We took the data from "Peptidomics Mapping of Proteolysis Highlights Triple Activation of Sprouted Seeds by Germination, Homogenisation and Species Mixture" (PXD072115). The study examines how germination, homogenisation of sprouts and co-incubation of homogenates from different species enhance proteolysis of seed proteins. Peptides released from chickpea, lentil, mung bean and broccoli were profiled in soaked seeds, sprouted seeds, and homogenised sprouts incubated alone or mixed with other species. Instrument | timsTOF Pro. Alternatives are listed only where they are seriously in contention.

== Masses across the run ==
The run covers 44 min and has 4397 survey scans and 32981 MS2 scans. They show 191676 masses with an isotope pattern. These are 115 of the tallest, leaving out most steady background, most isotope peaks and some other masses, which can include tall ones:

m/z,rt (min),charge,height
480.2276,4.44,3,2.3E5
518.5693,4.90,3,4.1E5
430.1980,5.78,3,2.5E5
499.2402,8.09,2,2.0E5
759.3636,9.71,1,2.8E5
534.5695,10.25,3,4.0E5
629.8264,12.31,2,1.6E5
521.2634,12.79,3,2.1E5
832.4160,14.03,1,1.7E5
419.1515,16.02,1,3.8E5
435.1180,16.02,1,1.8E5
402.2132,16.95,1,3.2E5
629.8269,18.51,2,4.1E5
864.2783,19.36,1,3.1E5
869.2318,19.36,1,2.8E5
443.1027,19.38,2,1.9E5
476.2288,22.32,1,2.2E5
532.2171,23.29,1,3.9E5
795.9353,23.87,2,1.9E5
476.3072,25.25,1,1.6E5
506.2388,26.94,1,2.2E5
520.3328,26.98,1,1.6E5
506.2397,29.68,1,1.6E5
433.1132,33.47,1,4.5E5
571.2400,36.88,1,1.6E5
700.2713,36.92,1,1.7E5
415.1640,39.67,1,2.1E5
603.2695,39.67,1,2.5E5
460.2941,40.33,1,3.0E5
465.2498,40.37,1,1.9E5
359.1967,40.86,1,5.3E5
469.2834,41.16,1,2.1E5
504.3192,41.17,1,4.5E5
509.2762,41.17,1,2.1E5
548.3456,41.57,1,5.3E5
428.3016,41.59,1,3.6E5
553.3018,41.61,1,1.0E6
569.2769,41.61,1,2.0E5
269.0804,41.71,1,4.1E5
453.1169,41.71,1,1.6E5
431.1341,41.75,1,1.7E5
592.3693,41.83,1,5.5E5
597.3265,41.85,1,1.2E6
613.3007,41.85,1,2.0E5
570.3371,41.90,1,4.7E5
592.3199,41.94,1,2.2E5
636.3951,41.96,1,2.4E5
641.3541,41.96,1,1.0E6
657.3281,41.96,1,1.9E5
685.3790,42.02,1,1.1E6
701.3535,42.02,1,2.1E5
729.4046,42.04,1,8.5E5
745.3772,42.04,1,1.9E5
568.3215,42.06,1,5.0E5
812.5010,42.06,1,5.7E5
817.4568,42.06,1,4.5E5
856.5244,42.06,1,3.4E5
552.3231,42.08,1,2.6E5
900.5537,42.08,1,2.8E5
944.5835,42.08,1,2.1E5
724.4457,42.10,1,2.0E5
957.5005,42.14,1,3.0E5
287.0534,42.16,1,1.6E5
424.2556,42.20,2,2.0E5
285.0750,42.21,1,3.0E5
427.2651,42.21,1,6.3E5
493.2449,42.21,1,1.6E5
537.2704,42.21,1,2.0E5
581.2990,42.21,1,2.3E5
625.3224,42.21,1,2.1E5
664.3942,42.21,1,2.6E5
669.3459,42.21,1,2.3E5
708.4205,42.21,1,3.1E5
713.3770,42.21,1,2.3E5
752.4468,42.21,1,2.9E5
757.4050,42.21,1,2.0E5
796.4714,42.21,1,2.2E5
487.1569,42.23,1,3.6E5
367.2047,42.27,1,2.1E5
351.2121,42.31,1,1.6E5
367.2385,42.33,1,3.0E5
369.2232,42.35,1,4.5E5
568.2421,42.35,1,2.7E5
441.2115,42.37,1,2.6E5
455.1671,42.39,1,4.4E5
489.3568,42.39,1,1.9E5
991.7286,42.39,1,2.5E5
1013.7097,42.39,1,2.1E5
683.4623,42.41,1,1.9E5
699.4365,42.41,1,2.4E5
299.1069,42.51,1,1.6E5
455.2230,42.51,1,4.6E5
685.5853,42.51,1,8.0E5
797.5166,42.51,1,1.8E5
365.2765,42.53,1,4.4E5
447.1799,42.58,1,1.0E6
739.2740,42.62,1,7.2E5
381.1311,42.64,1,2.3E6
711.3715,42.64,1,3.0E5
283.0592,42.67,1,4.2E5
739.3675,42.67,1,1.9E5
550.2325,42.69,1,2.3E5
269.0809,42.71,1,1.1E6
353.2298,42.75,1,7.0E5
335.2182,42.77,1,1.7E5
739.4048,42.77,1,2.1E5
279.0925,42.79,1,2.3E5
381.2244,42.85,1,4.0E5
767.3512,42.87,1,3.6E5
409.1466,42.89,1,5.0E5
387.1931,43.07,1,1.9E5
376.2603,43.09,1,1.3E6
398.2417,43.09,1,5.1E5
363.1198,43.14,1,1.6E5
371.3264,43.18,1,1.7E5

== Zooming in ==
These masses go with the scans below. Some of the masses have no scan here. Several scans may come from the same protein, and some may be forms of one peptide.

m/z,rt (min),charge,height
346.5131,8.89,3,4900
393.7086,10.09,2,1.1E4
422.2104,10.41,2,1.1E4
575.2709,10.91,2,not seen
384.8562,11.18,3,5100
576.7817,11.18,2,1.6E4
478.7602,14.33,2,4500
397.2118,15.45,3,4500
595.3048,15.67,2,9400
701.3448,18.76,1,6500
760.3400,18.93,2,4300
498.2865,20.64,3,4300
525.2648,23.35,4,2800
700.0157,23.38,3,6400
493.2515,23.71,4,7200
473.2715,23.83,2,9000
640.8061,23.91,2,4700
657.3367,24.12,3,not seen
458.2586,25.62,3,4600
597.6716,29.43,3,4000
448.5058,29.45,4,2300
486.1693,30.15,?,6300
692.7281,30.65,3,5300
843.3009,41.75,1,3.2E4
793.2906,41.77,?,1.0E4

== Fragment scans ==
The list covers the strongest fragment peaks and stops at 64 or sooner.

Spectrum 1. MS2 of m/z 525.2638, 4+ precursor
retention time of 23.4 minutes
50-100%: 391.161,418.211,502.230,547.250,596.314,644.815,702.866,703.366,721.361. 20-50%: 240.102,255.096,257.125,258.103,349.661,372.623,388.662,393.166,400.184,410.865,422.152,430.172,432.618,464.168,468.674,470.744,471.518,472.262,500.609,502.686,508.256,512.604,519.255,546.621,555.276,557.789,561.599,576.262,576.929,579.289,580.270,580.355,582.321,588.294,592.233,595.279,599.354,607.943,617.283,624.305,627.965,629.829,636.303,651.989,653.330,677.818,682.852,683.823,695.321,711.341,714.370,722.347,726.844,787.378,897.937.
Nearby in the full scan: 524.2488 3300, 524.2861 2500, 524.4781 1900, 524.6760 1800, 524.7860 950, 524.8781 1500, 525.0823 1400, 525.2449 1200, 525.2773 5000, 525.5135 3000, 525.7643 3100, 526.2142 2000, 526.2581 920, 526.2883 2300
Candidate: FGVNEFVNPKDHDKPVQQ 99%
Assigned peaks:
y2-H2O 257.125
internal NEF 391.161
internal GVNE 400.184
b4 418.211
a5 519.255
b5 547.250
b10-H2O 2+ 557.789
y5-NH3 582.321
y10 2+ 596.314
y5 599.354
b11 2+ 624.305
y11-NH3 2+ 644.815
y11 2+ 653.330
b12-H2O 2+ 683.823
y12 2+ 702.866
y12 2+ M+1 703.366
y6 714.370
internal PKDHDK 721.361
y15 2+ 897.937

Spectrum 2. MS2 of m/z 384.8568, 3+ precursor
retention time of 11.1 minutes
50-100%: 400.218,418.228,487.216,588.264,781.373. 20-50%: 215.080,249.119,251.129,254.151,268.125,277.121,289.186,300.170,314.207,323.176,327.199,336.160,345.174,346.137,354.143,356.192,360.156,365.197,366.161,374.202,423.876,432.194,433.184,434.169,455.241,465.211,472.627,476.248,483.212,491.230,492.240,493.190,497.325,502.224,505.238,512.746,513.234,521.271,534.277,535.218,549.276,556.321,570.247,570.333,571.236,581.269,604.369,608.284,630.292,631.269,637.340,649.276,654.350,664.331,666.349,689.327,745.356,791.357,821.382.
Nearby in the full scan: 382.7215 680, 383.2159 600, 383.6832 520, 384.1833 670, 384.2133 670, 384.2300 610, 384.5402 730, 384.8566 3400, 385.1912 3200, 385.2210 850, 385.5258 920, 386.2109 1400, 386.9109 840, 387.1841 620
Candidate: DAGKDTFEAAK 99%
Assigned peaks:
y3 289.186
y4-H2O 400.218
y4 418.228
y8 2+ 455.241
b5 487.216
internal DTFE 493.190
b6-H2O 570.247
b6-NH3 571.236
b6 588.264
y6 666.349
y7 781.373

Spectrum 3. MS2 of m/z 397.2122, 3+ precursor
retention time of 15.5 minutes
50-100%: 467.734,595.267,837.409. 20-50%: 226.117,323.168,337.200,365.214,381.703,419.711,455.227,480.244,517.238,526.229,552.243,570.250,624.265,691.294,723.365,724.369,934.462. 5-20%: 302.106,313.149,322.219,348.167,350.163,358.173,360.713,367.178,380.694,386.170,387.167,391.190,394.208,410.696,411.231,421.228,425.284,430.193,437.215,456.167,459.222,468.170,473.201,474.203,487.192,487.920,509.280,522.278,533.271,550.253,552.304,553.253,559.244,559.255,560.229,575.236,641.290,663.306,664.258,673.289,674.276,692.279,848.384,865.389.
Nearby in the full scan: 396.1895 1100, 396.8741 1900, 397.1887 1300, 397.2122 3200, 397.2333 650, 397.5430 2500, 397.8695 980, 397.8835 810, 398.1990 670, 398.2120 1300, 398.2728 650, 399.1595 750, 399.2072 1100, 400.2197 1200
Candidate: VGVPNKDDAFK 99%
Assigned peaks:
internal NKD 358.173
y3 365.214
y7-NH3 2+ 410.696
internal KDDA 430.193
internal PNKD 455.227
y8-NH3 2+ 459.222
y8 2+ 467.734
internal NKDD 473.201
y4 480.244
internal PNKDD 570.250
y5 595.267
internal PNKDDA 641.290
y6 723.365
y7 837.409
y8 934.462

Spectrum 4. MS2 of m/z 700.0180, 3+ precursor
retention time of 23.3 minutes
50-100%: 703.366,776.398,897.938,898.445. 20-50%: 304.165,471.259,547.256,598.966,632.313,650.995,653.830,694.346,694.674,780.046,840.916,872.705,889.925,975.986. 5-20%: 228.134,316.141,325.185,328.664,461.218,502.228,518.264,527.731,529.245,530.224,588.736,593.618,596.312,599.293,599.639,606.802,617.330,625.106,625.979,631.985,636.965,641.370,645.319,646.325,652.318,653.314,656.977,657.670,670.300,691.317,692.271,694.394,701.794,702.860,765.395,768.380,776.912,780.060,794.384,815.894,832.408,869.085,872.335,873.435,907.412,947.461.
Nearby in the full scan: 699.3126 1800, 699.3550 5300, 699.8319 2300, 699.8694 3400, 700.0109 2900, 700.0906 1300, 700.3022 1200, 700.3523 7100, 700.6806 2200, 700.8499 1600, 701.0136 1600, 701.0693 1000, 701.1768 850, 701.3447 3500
The same neutral mass as scan 1, at another charge and at about the same time. Recurring here: scan 1's b5, y10 2+, y12 2+ and y15 2+.
Candidate: FGVNEFVNPKDHDKPVQQ 90%
Assigned peaks:
b3 304.165
internal PVQ 325.185
y4 471.259
b5-H2O 529.245
b5-NH3 530.224
b5 547.256
y10 2+ 596.312
y15 3+ 598.966
y16 3+ 631.985
y17 3+ 650.995
parent-NH3 3+ 694.346
y12 2+ 702.860
y13 2+ 776.398
y14-NH3 2+ 832.408
y14 2+ 840.916
y15 2+ 897.938
y15 2+ M+1 898.445
y16 2+ 947.461
y17 2+ 975.986

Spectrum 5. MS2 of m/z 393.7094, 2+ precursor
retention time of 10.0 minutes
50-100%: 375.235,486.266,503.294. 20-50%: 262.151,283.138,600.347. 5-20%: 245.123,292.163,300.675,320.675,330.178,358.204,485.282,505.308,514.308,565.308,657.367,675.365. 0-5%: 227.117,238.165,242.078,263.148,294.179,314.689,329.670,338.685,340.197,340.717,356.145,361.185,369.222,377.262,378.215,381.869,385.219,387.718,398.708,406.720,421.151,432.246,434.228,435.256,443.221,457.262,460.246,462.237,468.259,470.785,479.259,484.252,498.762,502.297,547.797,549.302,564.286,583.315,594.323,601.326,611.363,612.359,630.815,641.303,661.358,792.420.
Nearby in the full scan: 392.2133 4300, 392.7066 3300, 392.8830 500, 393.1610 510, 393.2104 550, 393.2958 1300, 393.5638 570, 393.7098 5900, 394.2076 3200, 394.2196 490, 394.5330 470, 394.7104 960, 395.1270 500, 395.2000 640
Candidate: EGPQISR 99%
Assigned peaks:
y2-NH3 245.123
y2 262.151
internal GPQ 283.138
y5-NH3 2+ 292.163
y5 2+ 300.675
y6-NH3 2+ 320.675
y3-NH3 358.204
y3 375.235
y4-H2O 485.282
y4-NH3 486.266
y4 503.294
y5-NH3 583.315
y5 600.347
y6 657.367

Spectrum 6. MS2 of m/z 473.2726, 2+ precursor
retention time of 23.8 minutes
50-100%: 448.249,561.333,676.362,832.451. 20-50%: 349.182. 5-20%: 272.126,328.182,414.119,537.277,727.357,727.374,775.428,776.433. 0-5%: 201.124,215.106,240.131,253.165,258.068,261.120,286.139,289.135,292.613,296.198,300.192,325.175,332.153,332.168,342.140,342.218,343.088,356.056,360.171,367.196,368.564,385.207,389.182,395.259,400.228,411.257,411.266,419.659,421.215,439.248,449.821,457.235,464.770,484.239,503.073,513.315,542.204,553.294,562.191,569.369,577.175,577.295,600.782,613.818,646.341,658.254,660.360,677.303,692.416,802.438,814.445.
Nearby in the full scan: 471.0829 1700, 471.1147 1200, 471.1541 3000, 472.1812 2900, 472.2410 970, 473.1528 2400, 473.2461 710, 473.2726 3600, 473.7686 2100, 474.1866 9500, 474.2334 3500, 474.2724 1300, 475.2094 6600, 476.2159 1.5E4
Candidate: IGVDLVSSR 99%
Assigned peaks:
internal LVS 300.192
y3-NH3 332.153
y3 349.182
b4-H2O 367.196
b4 385.207
y4 448.249
y5 561.333
y6 676.362
y7 775.428
y8-H2O 814.445
y8 832.451

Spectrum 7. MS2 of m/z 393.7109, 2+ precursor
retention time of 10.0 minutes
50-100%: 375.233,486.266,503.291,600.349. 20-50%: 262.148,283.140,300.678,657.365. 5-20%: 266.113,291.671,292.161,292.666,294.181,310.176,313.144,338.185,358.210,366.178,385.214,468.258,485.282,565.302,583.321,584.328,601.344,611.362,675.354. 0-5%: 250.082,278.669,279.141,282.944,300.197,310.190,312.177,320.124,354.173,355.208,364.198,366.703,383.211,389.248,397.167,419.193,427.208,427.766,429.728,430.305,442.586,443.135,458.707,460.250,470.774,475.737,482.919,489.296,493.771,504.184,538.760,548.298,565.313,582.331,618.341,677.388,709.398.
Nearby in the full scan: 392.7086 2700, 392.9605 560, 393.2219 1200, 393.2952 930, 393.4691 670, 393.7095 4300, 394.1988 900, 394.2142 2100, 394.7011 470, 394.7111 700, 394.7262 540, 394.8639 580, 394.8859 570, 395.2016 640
Same precursor as scan 5 and at about the same time. Shared peaks include scan 5's y2, y3, y4, y5, y5 2+ and y6.
Candidate: EGPQISR 99%
Assigned peaks:
y2 262.148
b3-H2O 266.113
internal GPQ 283.140
y5-H2O 2+ 291.671
y5-NH3 2+ 292.161
y5 2+ 300.678
y3-NH3 358.210
y3 375.233
y4-H2O 485.282
y4-NH3 486.266
y4 503.291
y5-H2O 582.331
y5-NH3 583.321
y5 600.349
y6 657.365

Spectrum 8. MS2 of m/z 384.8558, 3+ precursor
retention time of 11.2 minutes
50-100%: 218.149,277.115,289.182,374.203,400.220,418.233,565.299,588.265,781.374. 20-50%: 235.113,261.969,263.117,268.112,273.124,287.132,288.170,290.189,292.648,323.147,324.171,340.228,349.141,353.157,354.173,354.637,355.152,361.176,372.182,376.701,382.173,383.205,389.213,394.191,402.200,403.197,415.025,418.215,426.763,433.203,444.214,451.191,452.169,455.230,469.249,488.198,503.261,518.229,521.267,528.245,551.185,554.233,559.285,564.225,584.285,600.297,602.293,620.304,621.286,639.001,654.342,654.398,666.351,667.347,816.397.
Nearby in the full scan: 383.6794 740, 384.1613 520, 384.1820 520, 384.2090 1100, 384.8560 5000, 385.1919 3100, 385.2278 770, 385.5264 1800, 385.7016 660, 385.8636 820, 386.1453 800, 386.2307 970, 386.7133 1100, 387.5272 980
Same precursor as scan 2 and at about the same time. Shared peaks include scan 2's b6, y3, y4, y6, y7 and y8 2+.
Candidate: DAGKDTFEAAK 99%
Assigned peaks:
y2 218.149
y3 289.182
b4-H2O 354.173
b4 372.182
y4-H2O 400.220
internal GKDT 402.200
y4 418.233
y8 2+ 455.230
y5 565.299
b6 588.265
y6 666.351
y7 781.374

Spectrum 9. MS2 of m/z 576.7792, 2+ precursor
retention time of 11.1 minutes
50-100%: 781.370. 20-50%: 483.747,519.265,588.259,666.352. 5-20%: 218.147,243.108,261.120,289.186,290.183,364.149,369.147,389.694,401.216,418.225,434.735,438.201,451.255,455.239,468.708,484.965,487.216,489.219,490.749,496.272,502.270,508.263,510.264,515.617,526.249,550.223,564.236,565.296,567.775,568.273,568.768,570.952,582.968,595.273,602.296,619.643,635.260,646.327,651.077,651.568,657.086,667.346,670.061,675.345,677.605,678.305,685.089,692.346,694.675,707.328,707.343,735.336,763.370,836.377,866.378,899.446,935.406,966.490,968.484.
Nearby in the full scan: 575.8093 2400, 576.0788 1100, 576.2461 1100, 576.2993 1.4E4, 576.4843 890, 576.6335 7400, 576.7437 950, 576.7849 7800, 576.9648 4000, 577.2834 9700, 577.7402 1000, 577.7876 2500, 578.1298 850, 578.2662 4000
Same neutral mass as scan 8, in a different charge state and at about the same time. The peaks in common include that scan's b6, y2, y3, y4, y5, y6, y7 and y8 2+.
Candidate: DAGKDTFEAAK 99%
Assigned peaks:
y2 218.147
y3 289.186
internal DTF 364.149
y4 418.225
y8 2+ 455.239
y9 2+ 483.747
b5 487.216
y10-H2O 2+ 510.264
y10 2+ 519.265
y5 565.296
parent-H2O 2+ 567.775
parent-NH3 2+ 568.273
b6 588.259
y6 666.352
a7 707.328
b7 735.336
y7-H2O 763.370
y7 781.370
b9 935.406
y9 966.490

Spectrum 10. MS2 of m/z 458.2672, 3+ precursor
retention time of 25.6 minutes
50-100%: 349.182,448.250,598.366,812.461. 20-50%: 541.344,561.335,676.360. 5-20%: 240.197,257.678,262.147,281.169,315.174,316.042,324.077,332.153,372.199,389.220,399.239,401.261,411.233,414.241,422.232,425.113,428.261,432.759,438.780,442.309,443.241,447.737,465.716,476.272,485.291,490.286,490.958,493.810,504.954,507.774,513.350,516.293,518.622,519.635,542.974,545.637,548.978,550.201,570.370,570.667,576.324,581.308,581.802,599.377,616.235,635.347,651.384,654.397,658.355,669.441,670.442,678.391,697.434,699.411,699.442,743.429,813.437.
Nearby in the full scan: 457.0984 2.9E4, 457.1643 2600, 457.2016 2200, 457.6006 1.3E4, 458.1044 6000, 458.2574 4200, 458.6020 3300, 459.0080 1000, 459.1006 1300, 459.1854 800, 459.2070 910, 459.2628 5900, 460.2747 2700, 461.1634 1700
Relative to scan 6, the neutral mass is about 427.25 Da heavier. The peaks in common include scan 6's y3, y4, y5 and y6. Shifted by that mass: that scan's b4 to 812.461 (b8 here).
Candidate: ASRIIGVDLVSSR 99%
Assigned peaks:
y2 262.147
y5 2+ 281.169
b3 315.174
y3-NH3 332.153
y3 349.182
b4-NH3 411.233
b4 428.261
y4 448.250
a5 513.350
b5 541.344
y5 561.335
a6 570.370
b6 598.366
y12 2+ 651.384
y6-H2O 658.355
a7 669.441
y6 676.360
b7 697.434
b8 812.461

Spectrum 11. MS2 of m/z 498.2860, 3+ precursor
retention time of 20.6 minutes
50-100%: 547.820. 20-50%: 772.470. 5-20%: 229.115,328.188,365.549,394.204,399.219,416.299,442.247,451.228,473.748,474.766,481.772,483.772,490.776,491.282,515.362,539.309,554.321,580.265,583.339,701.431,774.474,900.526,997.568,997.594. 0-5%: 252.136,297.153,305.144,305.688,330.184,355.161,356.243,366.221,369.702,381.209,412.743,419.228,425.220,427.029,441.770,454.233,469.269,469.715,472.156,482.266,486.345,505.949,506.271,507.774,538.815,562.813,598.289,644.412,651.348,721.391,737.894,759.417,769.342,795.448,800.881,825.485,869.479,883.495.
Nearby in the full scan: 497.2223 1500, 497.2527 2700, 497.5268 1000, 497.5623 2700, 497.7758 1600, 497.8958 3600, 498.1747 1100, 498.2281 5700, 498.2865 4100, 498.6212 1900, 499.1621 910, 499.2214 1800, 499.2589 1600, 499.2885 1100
Candidate: VEVAPPQAGEVRLK 99%
Assigned peaks:
b2 229.115
internal PQA 297.153
b3 328.188
b4-H2O 381.209
b4 399.219
y3 416.299
y8-NH3 2+ 442.247
internal PPQAG 451.228
y9-NH3 2+ 490.776
y4 515.362
y10-H2O 2+ 538.815
y10-NH3 2+ 539.309
y10 2+ 547.820
y11 2+ 583.339
y5 644.412
y6 701.431
b7 721.391
y7 772.470
y8-NH3 883.495
y8 900.526
y9 997.568

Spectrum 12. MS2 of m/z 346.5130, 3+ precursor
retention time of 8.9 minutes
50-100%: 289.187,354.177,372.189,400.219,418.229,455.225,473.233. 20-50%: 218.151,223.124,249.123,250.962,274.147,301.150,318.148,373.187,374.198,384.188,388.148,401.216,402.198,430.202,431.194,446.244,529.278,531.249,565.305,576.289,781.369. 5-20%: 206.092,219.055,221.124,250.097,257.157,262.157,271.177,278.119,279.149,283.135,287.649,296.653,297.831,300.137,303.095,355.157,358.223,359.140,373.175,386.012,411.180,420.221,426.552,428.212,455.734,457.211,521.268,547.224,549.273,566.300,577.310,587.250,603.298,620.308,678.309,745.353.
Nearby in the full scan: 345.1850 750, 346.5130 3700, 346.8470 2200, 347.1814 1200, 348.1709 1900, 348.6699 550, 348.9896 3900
Against scan 9, the neutral mass is about 115.03 Da lighter. Shared peaks include scan 9's y2, y3, y4, y5 and y7. Shifted by that mass: that scan's b5 to 372.189 (b4 here), b6 to 473.233 (b5 here), b7 to 620.308 (b6 here).
Candidate: AGKDTFEAAK 99%
Assigned peaks:
y2 218.151
internal TF 249.123
b3 257.157
y3-H2O 271.177
y5-H2O 2+ 274.147
y3 289.187
internal GKD 301.150
b4-H2O 354.177
b4-NH3 355.157
b4 372.189
y4-H2O 400.219
internal GKDT 402.198
y4 418.229
b5-H2O 455.225
b5 473.233
y5 565.305
b6 620.308
y7 781.369

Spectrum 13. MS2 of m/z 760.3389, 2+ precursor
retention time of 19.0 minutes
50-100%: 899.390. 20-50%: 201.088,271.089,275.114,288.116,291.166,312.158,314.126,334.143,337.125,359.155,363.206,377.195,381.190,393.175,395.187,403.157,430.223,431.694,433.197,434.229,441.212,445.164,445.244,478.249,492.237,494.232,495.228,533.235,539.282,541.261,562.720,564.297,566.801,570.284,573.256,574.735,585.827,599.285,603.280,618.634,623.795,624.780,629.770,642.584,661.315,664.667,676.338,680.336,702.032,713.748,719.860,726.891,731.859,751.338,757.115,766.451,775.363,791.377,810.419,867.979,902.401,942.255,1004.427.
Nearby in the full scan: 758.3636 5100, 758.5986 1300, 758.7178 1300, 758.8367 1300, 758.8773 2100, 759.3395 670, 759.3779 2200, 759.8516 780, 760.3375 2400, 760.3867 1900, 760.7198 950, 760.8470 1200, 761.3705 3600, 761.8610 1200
Candidate: VTEGAYGGGMYGTEK 40%
Assigned peaks:
b3-H2O 312.158
y7 2+ 393.175
y4 434.229
b6-H2O 603.280
parent-H2O 2+ 751.338
y9 899.390

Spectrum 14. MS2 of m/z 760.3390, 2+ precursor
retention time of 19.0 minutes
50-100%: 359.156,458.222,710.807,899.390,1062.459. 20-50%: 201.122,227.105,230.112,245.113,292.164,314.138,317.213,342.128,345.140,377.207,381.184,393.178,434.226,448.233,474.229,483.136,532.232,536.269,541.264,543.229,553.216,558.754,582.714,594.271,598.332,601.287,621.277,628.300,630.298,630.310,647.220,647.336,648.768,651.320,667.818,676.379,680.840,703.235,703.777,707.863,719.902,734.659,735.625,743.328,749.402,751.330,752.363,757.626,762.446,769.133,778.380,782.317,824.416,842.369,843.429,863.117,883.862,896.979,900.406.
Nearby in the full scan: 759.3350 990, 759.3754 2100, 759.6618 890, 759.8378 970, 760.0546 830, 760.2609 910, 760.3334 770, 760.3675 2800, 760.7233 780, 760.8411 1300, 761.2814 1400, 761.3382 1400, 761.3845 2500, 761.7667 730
Candidate: VTEGAYGGGMYGTEK 99%
Assigned peaks:
b2 201.122
internal TEGA 359.156
y3 377.207
y7 2+ 393.178
y4 434.226
b5 458.222
b6 621.277
y14 2+ 710.807
parent-H2O 2+ 751.330
y8 842.369
y9 899.390
y10 1062.459

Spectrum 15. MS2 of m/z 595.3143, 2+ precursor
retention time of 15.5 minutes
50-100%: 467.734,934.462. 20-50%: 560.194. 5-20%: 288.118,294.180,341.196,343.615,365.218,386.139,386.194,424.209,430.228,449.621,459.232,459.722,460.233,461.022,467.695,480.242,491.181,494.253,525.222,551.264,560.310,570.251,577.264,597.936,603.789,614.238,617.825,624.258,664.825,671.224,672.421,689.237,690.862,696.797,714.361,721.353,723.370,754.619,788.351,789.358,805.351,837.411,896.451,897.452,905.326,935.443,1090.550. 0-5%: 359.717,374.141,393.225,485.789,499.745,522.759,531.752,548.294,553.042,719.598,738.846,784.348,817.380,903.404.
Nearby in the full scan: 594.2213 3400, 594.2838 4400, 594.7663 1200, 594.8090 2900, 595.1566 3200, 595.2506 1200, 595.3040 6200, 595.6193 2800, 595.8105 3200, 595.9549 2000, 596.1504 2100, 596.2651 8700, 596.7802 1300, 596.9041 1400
The same neutral mass as scan 3, at another charge and at about the same time. Recurring here: scan 3's y3, y4, y6, y7, y8 and y8 2+.
Candidate: VGVPNKDDAFK 99%
Assigned peaks:
y2 294.180
y3 365.218
y8 2+ 467.734
y4 480.242
internal PNKDD 570.251
y5-H2O 577.264
y6 723.370
y7 837.411
b9 896.451
y8 934.462
y10 1090.550

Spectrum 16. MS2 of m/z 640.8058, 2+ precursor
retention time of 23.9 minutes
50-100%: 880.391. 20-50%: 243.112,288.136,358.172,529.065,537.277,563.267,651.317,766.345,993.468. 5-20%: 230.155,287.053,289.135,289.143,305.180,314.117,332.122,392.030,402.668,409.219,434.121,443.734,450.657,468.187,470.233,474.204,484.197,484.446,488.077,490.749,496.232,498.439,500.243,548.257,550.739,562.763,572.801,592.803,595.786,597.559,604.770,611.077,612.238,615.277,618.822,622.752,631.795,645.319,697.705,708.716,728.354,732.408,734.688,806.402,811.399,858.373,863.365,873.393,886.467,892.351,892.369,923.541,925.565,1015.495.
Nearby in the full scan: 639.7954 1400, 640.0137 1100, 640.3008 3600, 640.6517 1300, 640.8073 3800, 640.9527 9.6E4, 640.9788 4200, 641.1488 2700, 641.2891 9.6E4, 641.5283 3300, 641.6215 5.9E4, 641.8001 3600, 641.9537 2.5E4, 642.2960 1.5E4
Candidate: GVMINDNQSRF 50% or GVMLNDNQSRF 50%
Assigned peaks for the leading candidate:
b3 288.136
y3 409.219
internal MIND 474.204
y4 537.277
y9 2+ 562.763
y9 2+ M+1 563.267
parent-H2O 2+ 631.795
y5 651.317
y6 766.345
y7-NH3 863.365
y7 880.391
y8 993.468

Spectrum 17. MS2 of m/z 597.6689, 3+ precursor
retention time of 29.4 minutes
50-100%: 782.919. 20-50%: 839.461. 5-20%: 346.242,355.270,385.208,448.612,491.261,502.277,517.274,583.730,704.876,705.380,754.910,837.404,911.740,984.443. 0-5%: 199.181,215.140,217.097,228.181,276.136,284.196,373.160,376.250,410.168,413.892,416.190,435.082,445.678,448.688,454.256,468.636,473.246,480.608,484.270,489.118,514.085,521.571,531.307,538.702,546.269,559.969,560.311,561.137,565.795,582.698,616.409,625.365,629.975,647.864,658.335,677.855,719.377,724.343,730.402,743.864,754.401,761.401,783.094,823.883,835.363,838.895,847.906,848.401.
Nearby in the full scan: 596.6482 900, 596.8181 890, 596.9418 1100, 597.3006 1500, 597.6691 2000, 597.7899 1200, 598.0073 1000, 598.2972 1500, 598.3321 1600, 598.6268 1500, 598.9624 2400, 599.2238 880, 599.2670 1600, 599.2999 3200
Candidate: IIGVDLVSSRFEEAKK 90%
Assigned peaks:
a2 199.181
b3 284.196
y3 346.242
internal IGVD 385.208
y7 2+ 454.256
y12 2+ 704.876
y12 2+ M+1 705.380
y13 2+ 754.401
y14 2+ 782.919
y15 2+ 839.461

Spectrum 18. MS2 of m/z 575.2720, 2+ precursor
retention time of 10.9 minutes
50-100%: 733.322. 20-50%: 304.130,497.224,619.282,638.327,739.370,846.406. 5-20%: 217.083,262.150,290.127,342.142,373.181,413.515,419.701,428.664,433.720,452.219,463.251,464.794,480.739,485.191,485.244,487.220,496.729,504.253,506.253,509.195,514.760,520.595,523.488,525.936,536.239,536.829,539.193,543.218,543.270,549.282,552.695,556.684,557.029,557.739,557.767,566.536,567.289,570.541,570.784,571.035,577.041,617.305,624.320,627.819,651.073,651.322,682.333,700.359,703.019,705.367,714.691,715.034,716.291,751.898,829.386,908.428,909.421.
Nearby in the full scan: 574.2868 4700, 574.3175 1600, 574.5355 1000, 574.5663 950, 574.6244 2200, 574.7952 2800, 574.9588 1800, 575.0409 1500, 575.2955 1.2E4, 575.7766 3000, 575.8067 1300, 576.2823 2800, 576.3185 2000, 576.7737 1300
Candidate: GVM[Oxidation]INDNQSR 50% or GVM[Oxidation]LNDNQSR 50%
Assigned peaks for the leading candidate:
y2 262.150
b3 304.130
y3-NH3 373.181
y4-NH3 487.220
y8 2+ 497.224
y4 504.253
parent-CH4SO 2+ 543.270
y5 619.282
y6-NH3 716.291
y6 733.322
y7-NH3 829.386
y7 846.406

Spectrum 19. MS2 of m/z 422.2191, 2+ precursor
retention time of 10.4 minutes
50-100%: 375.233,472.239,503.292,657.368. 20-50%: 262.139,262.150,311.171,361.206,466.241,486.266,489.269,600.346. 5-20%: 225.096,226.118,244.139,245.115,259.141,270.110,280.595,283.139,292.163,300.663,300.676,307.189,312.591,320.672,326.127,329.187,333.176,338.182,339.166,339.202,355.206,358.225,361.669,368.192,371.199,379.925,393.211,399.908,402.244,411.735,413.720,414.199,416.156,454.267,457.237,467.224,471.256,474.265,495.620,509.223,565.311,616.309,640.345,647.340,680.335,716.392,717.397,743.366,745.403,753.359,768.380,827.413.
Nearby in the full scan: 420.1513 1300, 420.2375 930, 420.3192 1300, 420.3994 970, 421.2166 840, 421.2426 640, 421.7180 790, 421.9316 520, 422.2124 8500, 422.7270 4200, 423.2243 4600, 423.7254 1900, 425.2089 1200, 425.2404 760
Relative to scan 7, this peptide measures about 57.02 Da heavier. Recurring here: that scan's y2, y3, y4, y5, y5 2+ and y6.
Candidate: GEGPQISR 99%
Assigned peaks:
internal PQ 226.118
y2-H2O 244.139
y2 262.150
internal GPQ 283.139
y5-NH3 2+ 292.163
y5 2+ 300.676
y6-NH3 2+ 320.672
y6 2+ 329.187
internal PQI 339.202
y3 375.233
y4-NH3 486.266
y4 503.292
y5 600.346
y6-NH3 640.345
y6 657.368

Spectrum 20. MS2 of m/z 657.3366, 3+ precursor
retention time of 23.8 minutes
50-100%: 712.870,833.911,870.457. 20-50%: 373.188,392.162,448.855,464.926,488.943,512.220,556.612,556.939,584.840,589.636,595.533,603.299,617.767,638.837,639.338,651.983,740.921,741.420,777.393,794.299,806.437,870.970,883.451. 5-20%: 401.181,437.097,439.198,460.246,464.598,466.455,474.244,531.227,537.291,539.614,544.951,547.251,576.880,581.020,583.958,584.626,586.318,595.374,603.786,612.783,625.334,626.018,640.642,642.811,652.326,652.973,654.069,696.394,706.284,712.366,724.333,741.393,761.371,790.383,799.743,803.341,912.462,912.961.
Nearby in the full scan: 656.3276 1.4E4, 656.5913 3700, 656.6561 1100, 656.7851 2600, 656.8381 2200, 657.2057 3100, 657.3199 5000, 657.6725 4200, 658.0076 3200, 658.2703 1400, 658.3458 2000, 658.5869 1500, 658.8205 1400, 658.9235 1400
Relative to scan 1, the neutral mass is about 128.04 Da lighter. Shared peaks include scan 1's b5. Shifted by that mass, divided by the ion's charge: that scan's y6 to 586.318 (y5 here), y12 2+ to 638.837 (y11 2+ here), y15 2+ to 833.911 (y14 2+ here).
Candidate: FGVNEFVNPKDHDKPVQ 60%
Assigned peaks:
b4-NH3 401.181
b5 547.251
y5 586.318
y11 2+ 638.837
y11 2+ M+1 639.338
y12 2+ 712.366
y14 2+ 833.911
y15 2+ 883.451
b16 2+ 912.462
b16 2+ M+1 912.961

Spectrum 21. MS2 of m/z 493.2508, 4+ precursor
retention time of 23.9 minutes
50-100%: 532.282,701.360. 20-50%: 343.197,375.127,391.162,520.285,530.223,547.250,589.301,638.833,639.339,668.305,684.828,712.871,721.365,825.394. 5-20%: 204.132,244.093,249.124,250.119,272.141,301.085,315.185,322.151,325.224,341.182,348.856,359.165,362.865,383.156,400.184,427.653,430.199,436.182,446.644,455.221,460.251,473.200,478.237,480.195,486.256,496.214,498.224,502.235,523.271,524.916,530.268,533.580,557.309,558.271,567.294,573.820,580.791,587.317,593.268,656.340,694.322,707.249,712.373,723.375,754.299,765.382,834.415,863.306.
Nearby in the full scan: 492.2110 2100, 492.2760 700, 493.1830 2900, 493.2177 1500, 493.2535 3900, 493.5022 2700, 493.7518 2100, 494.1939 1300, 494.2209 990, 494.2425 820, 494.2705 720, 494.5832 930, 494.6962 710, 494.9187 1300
Against scan 1, this peptide measures about 128.05 Da lighter. Shared peaks include that scan's b5. Moved by the same mass, divided by the ion's charge: that scan's y10 2+ to 532.282 (y9 2+ here), y11 2+ to 589.301 (y10 2+ here), y12 2+ to 638.833 (y11 2+ here).
Candidate: FGVNEFVNPKDHDKPVQ 90%
Assigned peaks:
internal KPV 325.224
internal PKD 341.182
y3 343.197
internal NEF 391.162
internal GVNE 400.184
internal NPKD 455.221
internal PKDH 478.237
internal KDHD 496.214
y9-H2O 2+ 523.271
b5-NH3 530.223
y9 2+ 532.282
b5 547.250
b10-NH3 2+ 558.271
y10-NH3 2+ 580.791
y10 2+ 589.301
internal PKDHD 593.268
y11 2+ 638.833
y11 2+ M+1 639.339
b6 694.322
y12 2+ 712.373
internal PKDHDK 721.365
y6 723.375
y14-NH3 2+ 825.394

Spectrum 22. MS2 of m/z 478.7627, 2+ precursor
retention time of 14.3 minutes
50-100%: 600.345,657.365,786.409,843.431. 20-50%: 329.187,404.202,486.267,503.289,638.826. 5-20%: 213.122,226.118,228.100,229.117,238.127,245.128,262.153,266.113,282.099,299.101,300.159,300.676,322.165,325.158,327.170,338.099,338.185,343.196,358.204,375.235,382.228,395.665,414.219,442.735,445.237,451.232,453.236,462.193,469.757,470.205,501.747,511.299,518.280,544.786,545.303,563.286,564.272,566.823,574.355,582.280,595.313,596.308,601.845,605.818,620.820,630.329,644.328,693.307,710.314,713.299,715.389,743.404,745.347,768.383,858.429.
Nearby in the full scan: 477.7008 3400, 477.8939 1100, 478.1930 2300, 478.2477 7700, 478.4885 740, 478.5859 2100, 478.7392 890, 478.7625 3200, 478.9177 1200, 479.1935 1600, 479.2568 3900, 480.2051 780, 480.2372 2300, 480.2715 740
Compared with scan 19, the neutral mass is about 113.09 Da heavier. Shared peaks include scan 19's y2, y3, y4, y5, y5 2+, y6 and y6 2+.
Candidate: LGEGPQISR 99%
Assigned peaks:
internal PQ 226.118
y2 262.153
y5 2+ 300.676
y6 2+ 329.187
y3-NH3 358.204
y3 375.235
parent-H2O 2+ 469.757
y4-NH3 486.267
y4 503.289
b6-H2O 564.272
y5 600.345
y6 657.365
y7 786.409
y8 843.431

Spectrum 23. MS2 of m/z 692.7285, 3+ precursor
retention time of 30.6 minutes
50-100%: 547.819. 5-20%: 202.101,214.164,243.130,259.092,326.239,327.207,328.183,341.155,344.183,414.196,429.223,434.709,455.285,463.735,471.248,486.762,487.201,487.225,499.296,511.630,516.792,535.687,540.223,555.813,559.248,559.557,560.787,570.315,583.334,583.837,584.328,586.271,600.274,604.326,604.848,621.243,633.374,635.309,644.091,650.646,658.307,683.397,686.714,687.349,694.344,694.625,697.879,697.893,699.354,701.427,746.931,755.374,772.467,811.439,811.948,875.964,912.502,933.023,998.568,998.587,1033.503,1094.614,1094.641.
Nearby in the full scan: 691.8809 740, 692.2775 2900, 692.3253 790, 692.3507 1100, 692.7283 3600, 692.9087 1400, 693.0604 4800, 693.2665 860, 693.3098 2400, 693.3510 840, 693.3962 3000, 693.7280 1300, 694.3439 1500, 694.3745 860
Against scan 11, the neutral mass is about 583.33 Da heavier. The peaks in common include that scan's y6, y7, y10 2+ and y11 2+.
Candidate: LVIEEVEVAPPQAGEVRLK 99%
Assigned peaks:
b3 326.239
b4 455.285
internal EEVE 487.201
y9 2+ 499.296
y10 2+ 547.819
y11 2+ 583.334
y11 2+ M+1 583.837
b5 584.328
b6 683.397
parent-H2O 3+ 686.714
y6 701.427
y14 2+ 746.931
y7 772.467
y15 2+ 811.439
y16 2+ 875.964
y10 1094.641

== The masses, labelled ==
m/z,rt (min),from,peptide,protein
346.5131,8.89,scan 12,AGKDTFEAAK,Embryonic protein DC-8-like (A0A1S2YPX2)
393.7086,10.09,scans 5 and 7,EGPQISR,Uncharacterized protein LOC101490401 (A0A1S2Y859)
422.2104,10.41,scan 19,GEGPQISR,Uncharacterized protein LOC101490401 (A0A1S2Y859)
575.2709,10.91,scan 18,GVM[Oxidation]INDNQSR (I or L uncertain),Alcohol dehydrogenase 1 (A0A1S2YBZ6)
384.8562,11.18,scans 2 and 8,DAGKDTFEAAK,Embryonic protein DC-8-like (A0A1S2YPX2)
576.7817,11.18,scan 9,DAGKDTFEAAK,Embryonic protein DC-8-like (A0A1S2YPX2)
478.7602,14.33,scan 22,LGEGPQISR,Uncharacterized protein LOC101490401 (A0A1S2Y859)
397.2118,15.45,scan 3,VGVPNKDDAFK,a variant or close relative of Alcohol dehydrogenase 1 (A0A1S2YBZ6)
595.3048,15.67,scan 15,VGVPNKDDAFK,a variant or close relative of Alcohol dehydrogenase 1 (A0A1S2YBZ6)
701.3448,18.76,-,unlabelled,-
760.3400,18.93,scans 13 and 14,VTEGAYGGGMYGTEK,Uncharacterized protein LOC101490401 (A0A1S2Y859)
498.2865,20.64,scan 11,VEVAPPQAGEVRLK,Alcohol dehydrogenase 1 (A0A1S2YBZ6)
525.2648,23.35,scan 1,FGVNEFVNPKDHDKPVQQ,a variant or close relative of Alcohol dehydrogenase 1 (A0A1S2YBZ6)
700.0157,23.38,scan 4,FGVNEFVNPKDHDKPVQQ,a variant or close relative of Alcohol dehydrogenase 1 (A0A1S2YBZ6)
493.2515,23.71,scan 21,FGVNEFVNPKDHDKPVQ,a variant or close relative of Alcohol dehydrogenase 1 (A0A1S2YBZ6)
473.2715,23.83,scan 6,IGVDLVSSR,Alcohol dehydrogenase 1 (A0A1S2YBZ6)
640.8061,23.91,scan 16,GVMINDNQSRF (I or L uncertain),Alcohol dehydrogenase 1 (A0A1S2YBZ6)
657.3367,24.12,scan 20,FGVNEFVNPKDHDKPVQ (uncertain),"a variant or close relative of Alcohol dehydrogenase 1 (A0A1S2YBZ6), if the peptide is right"
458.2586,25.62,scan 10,ASRIIGVDLVSSR,Alcohol dehydrogenase 1 (A0A1S2YBZ6)
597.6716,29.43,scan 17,IIGVDLVSSRFEEAKK,a variant or close relative of Alcohol dehydrogenase 1 (A0A1S2YBZ6)
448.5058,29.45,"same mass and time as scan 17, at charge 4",IIGVDLVSSRFEEAKK,a variant or close relative of Alcohol dehydrogenase 1 (A0A1S2YBZ6)
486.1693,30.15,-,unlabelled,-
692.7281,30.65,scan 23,LVIEEVEVAPPQAGEVRLK,Alcohol dehydrogenase 1 (A0A1S2YBZ6)
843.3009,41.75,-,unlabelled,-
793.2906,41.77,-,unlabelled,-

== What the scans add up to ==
- Scans 1, 3, 4, 6, 10, 11, 15, 16, 17, 18, 21 and 23: 10 peptides of Alcohol dehydrogenase 1 (LOC101488883, A0A1S2YBZ6) or of its close relatives. Scan 20 may belong here too.
- Scans 2, 8, 9 and 12: 2 peptides of Embryonic protein DC-8-like (LOC101509550, A0A1S2YPX2). These scans cover residues 394-404 of its 424 residues.
- Scans 5, 7, 14, 19 and 22: 4 peptides of Uncharacterized protein LOC101490401 (LOC101490401, A0A1S2Y859). These scans cover residues 11-19 and 23-37 of its 87 residues. Scan 13 may belong here too.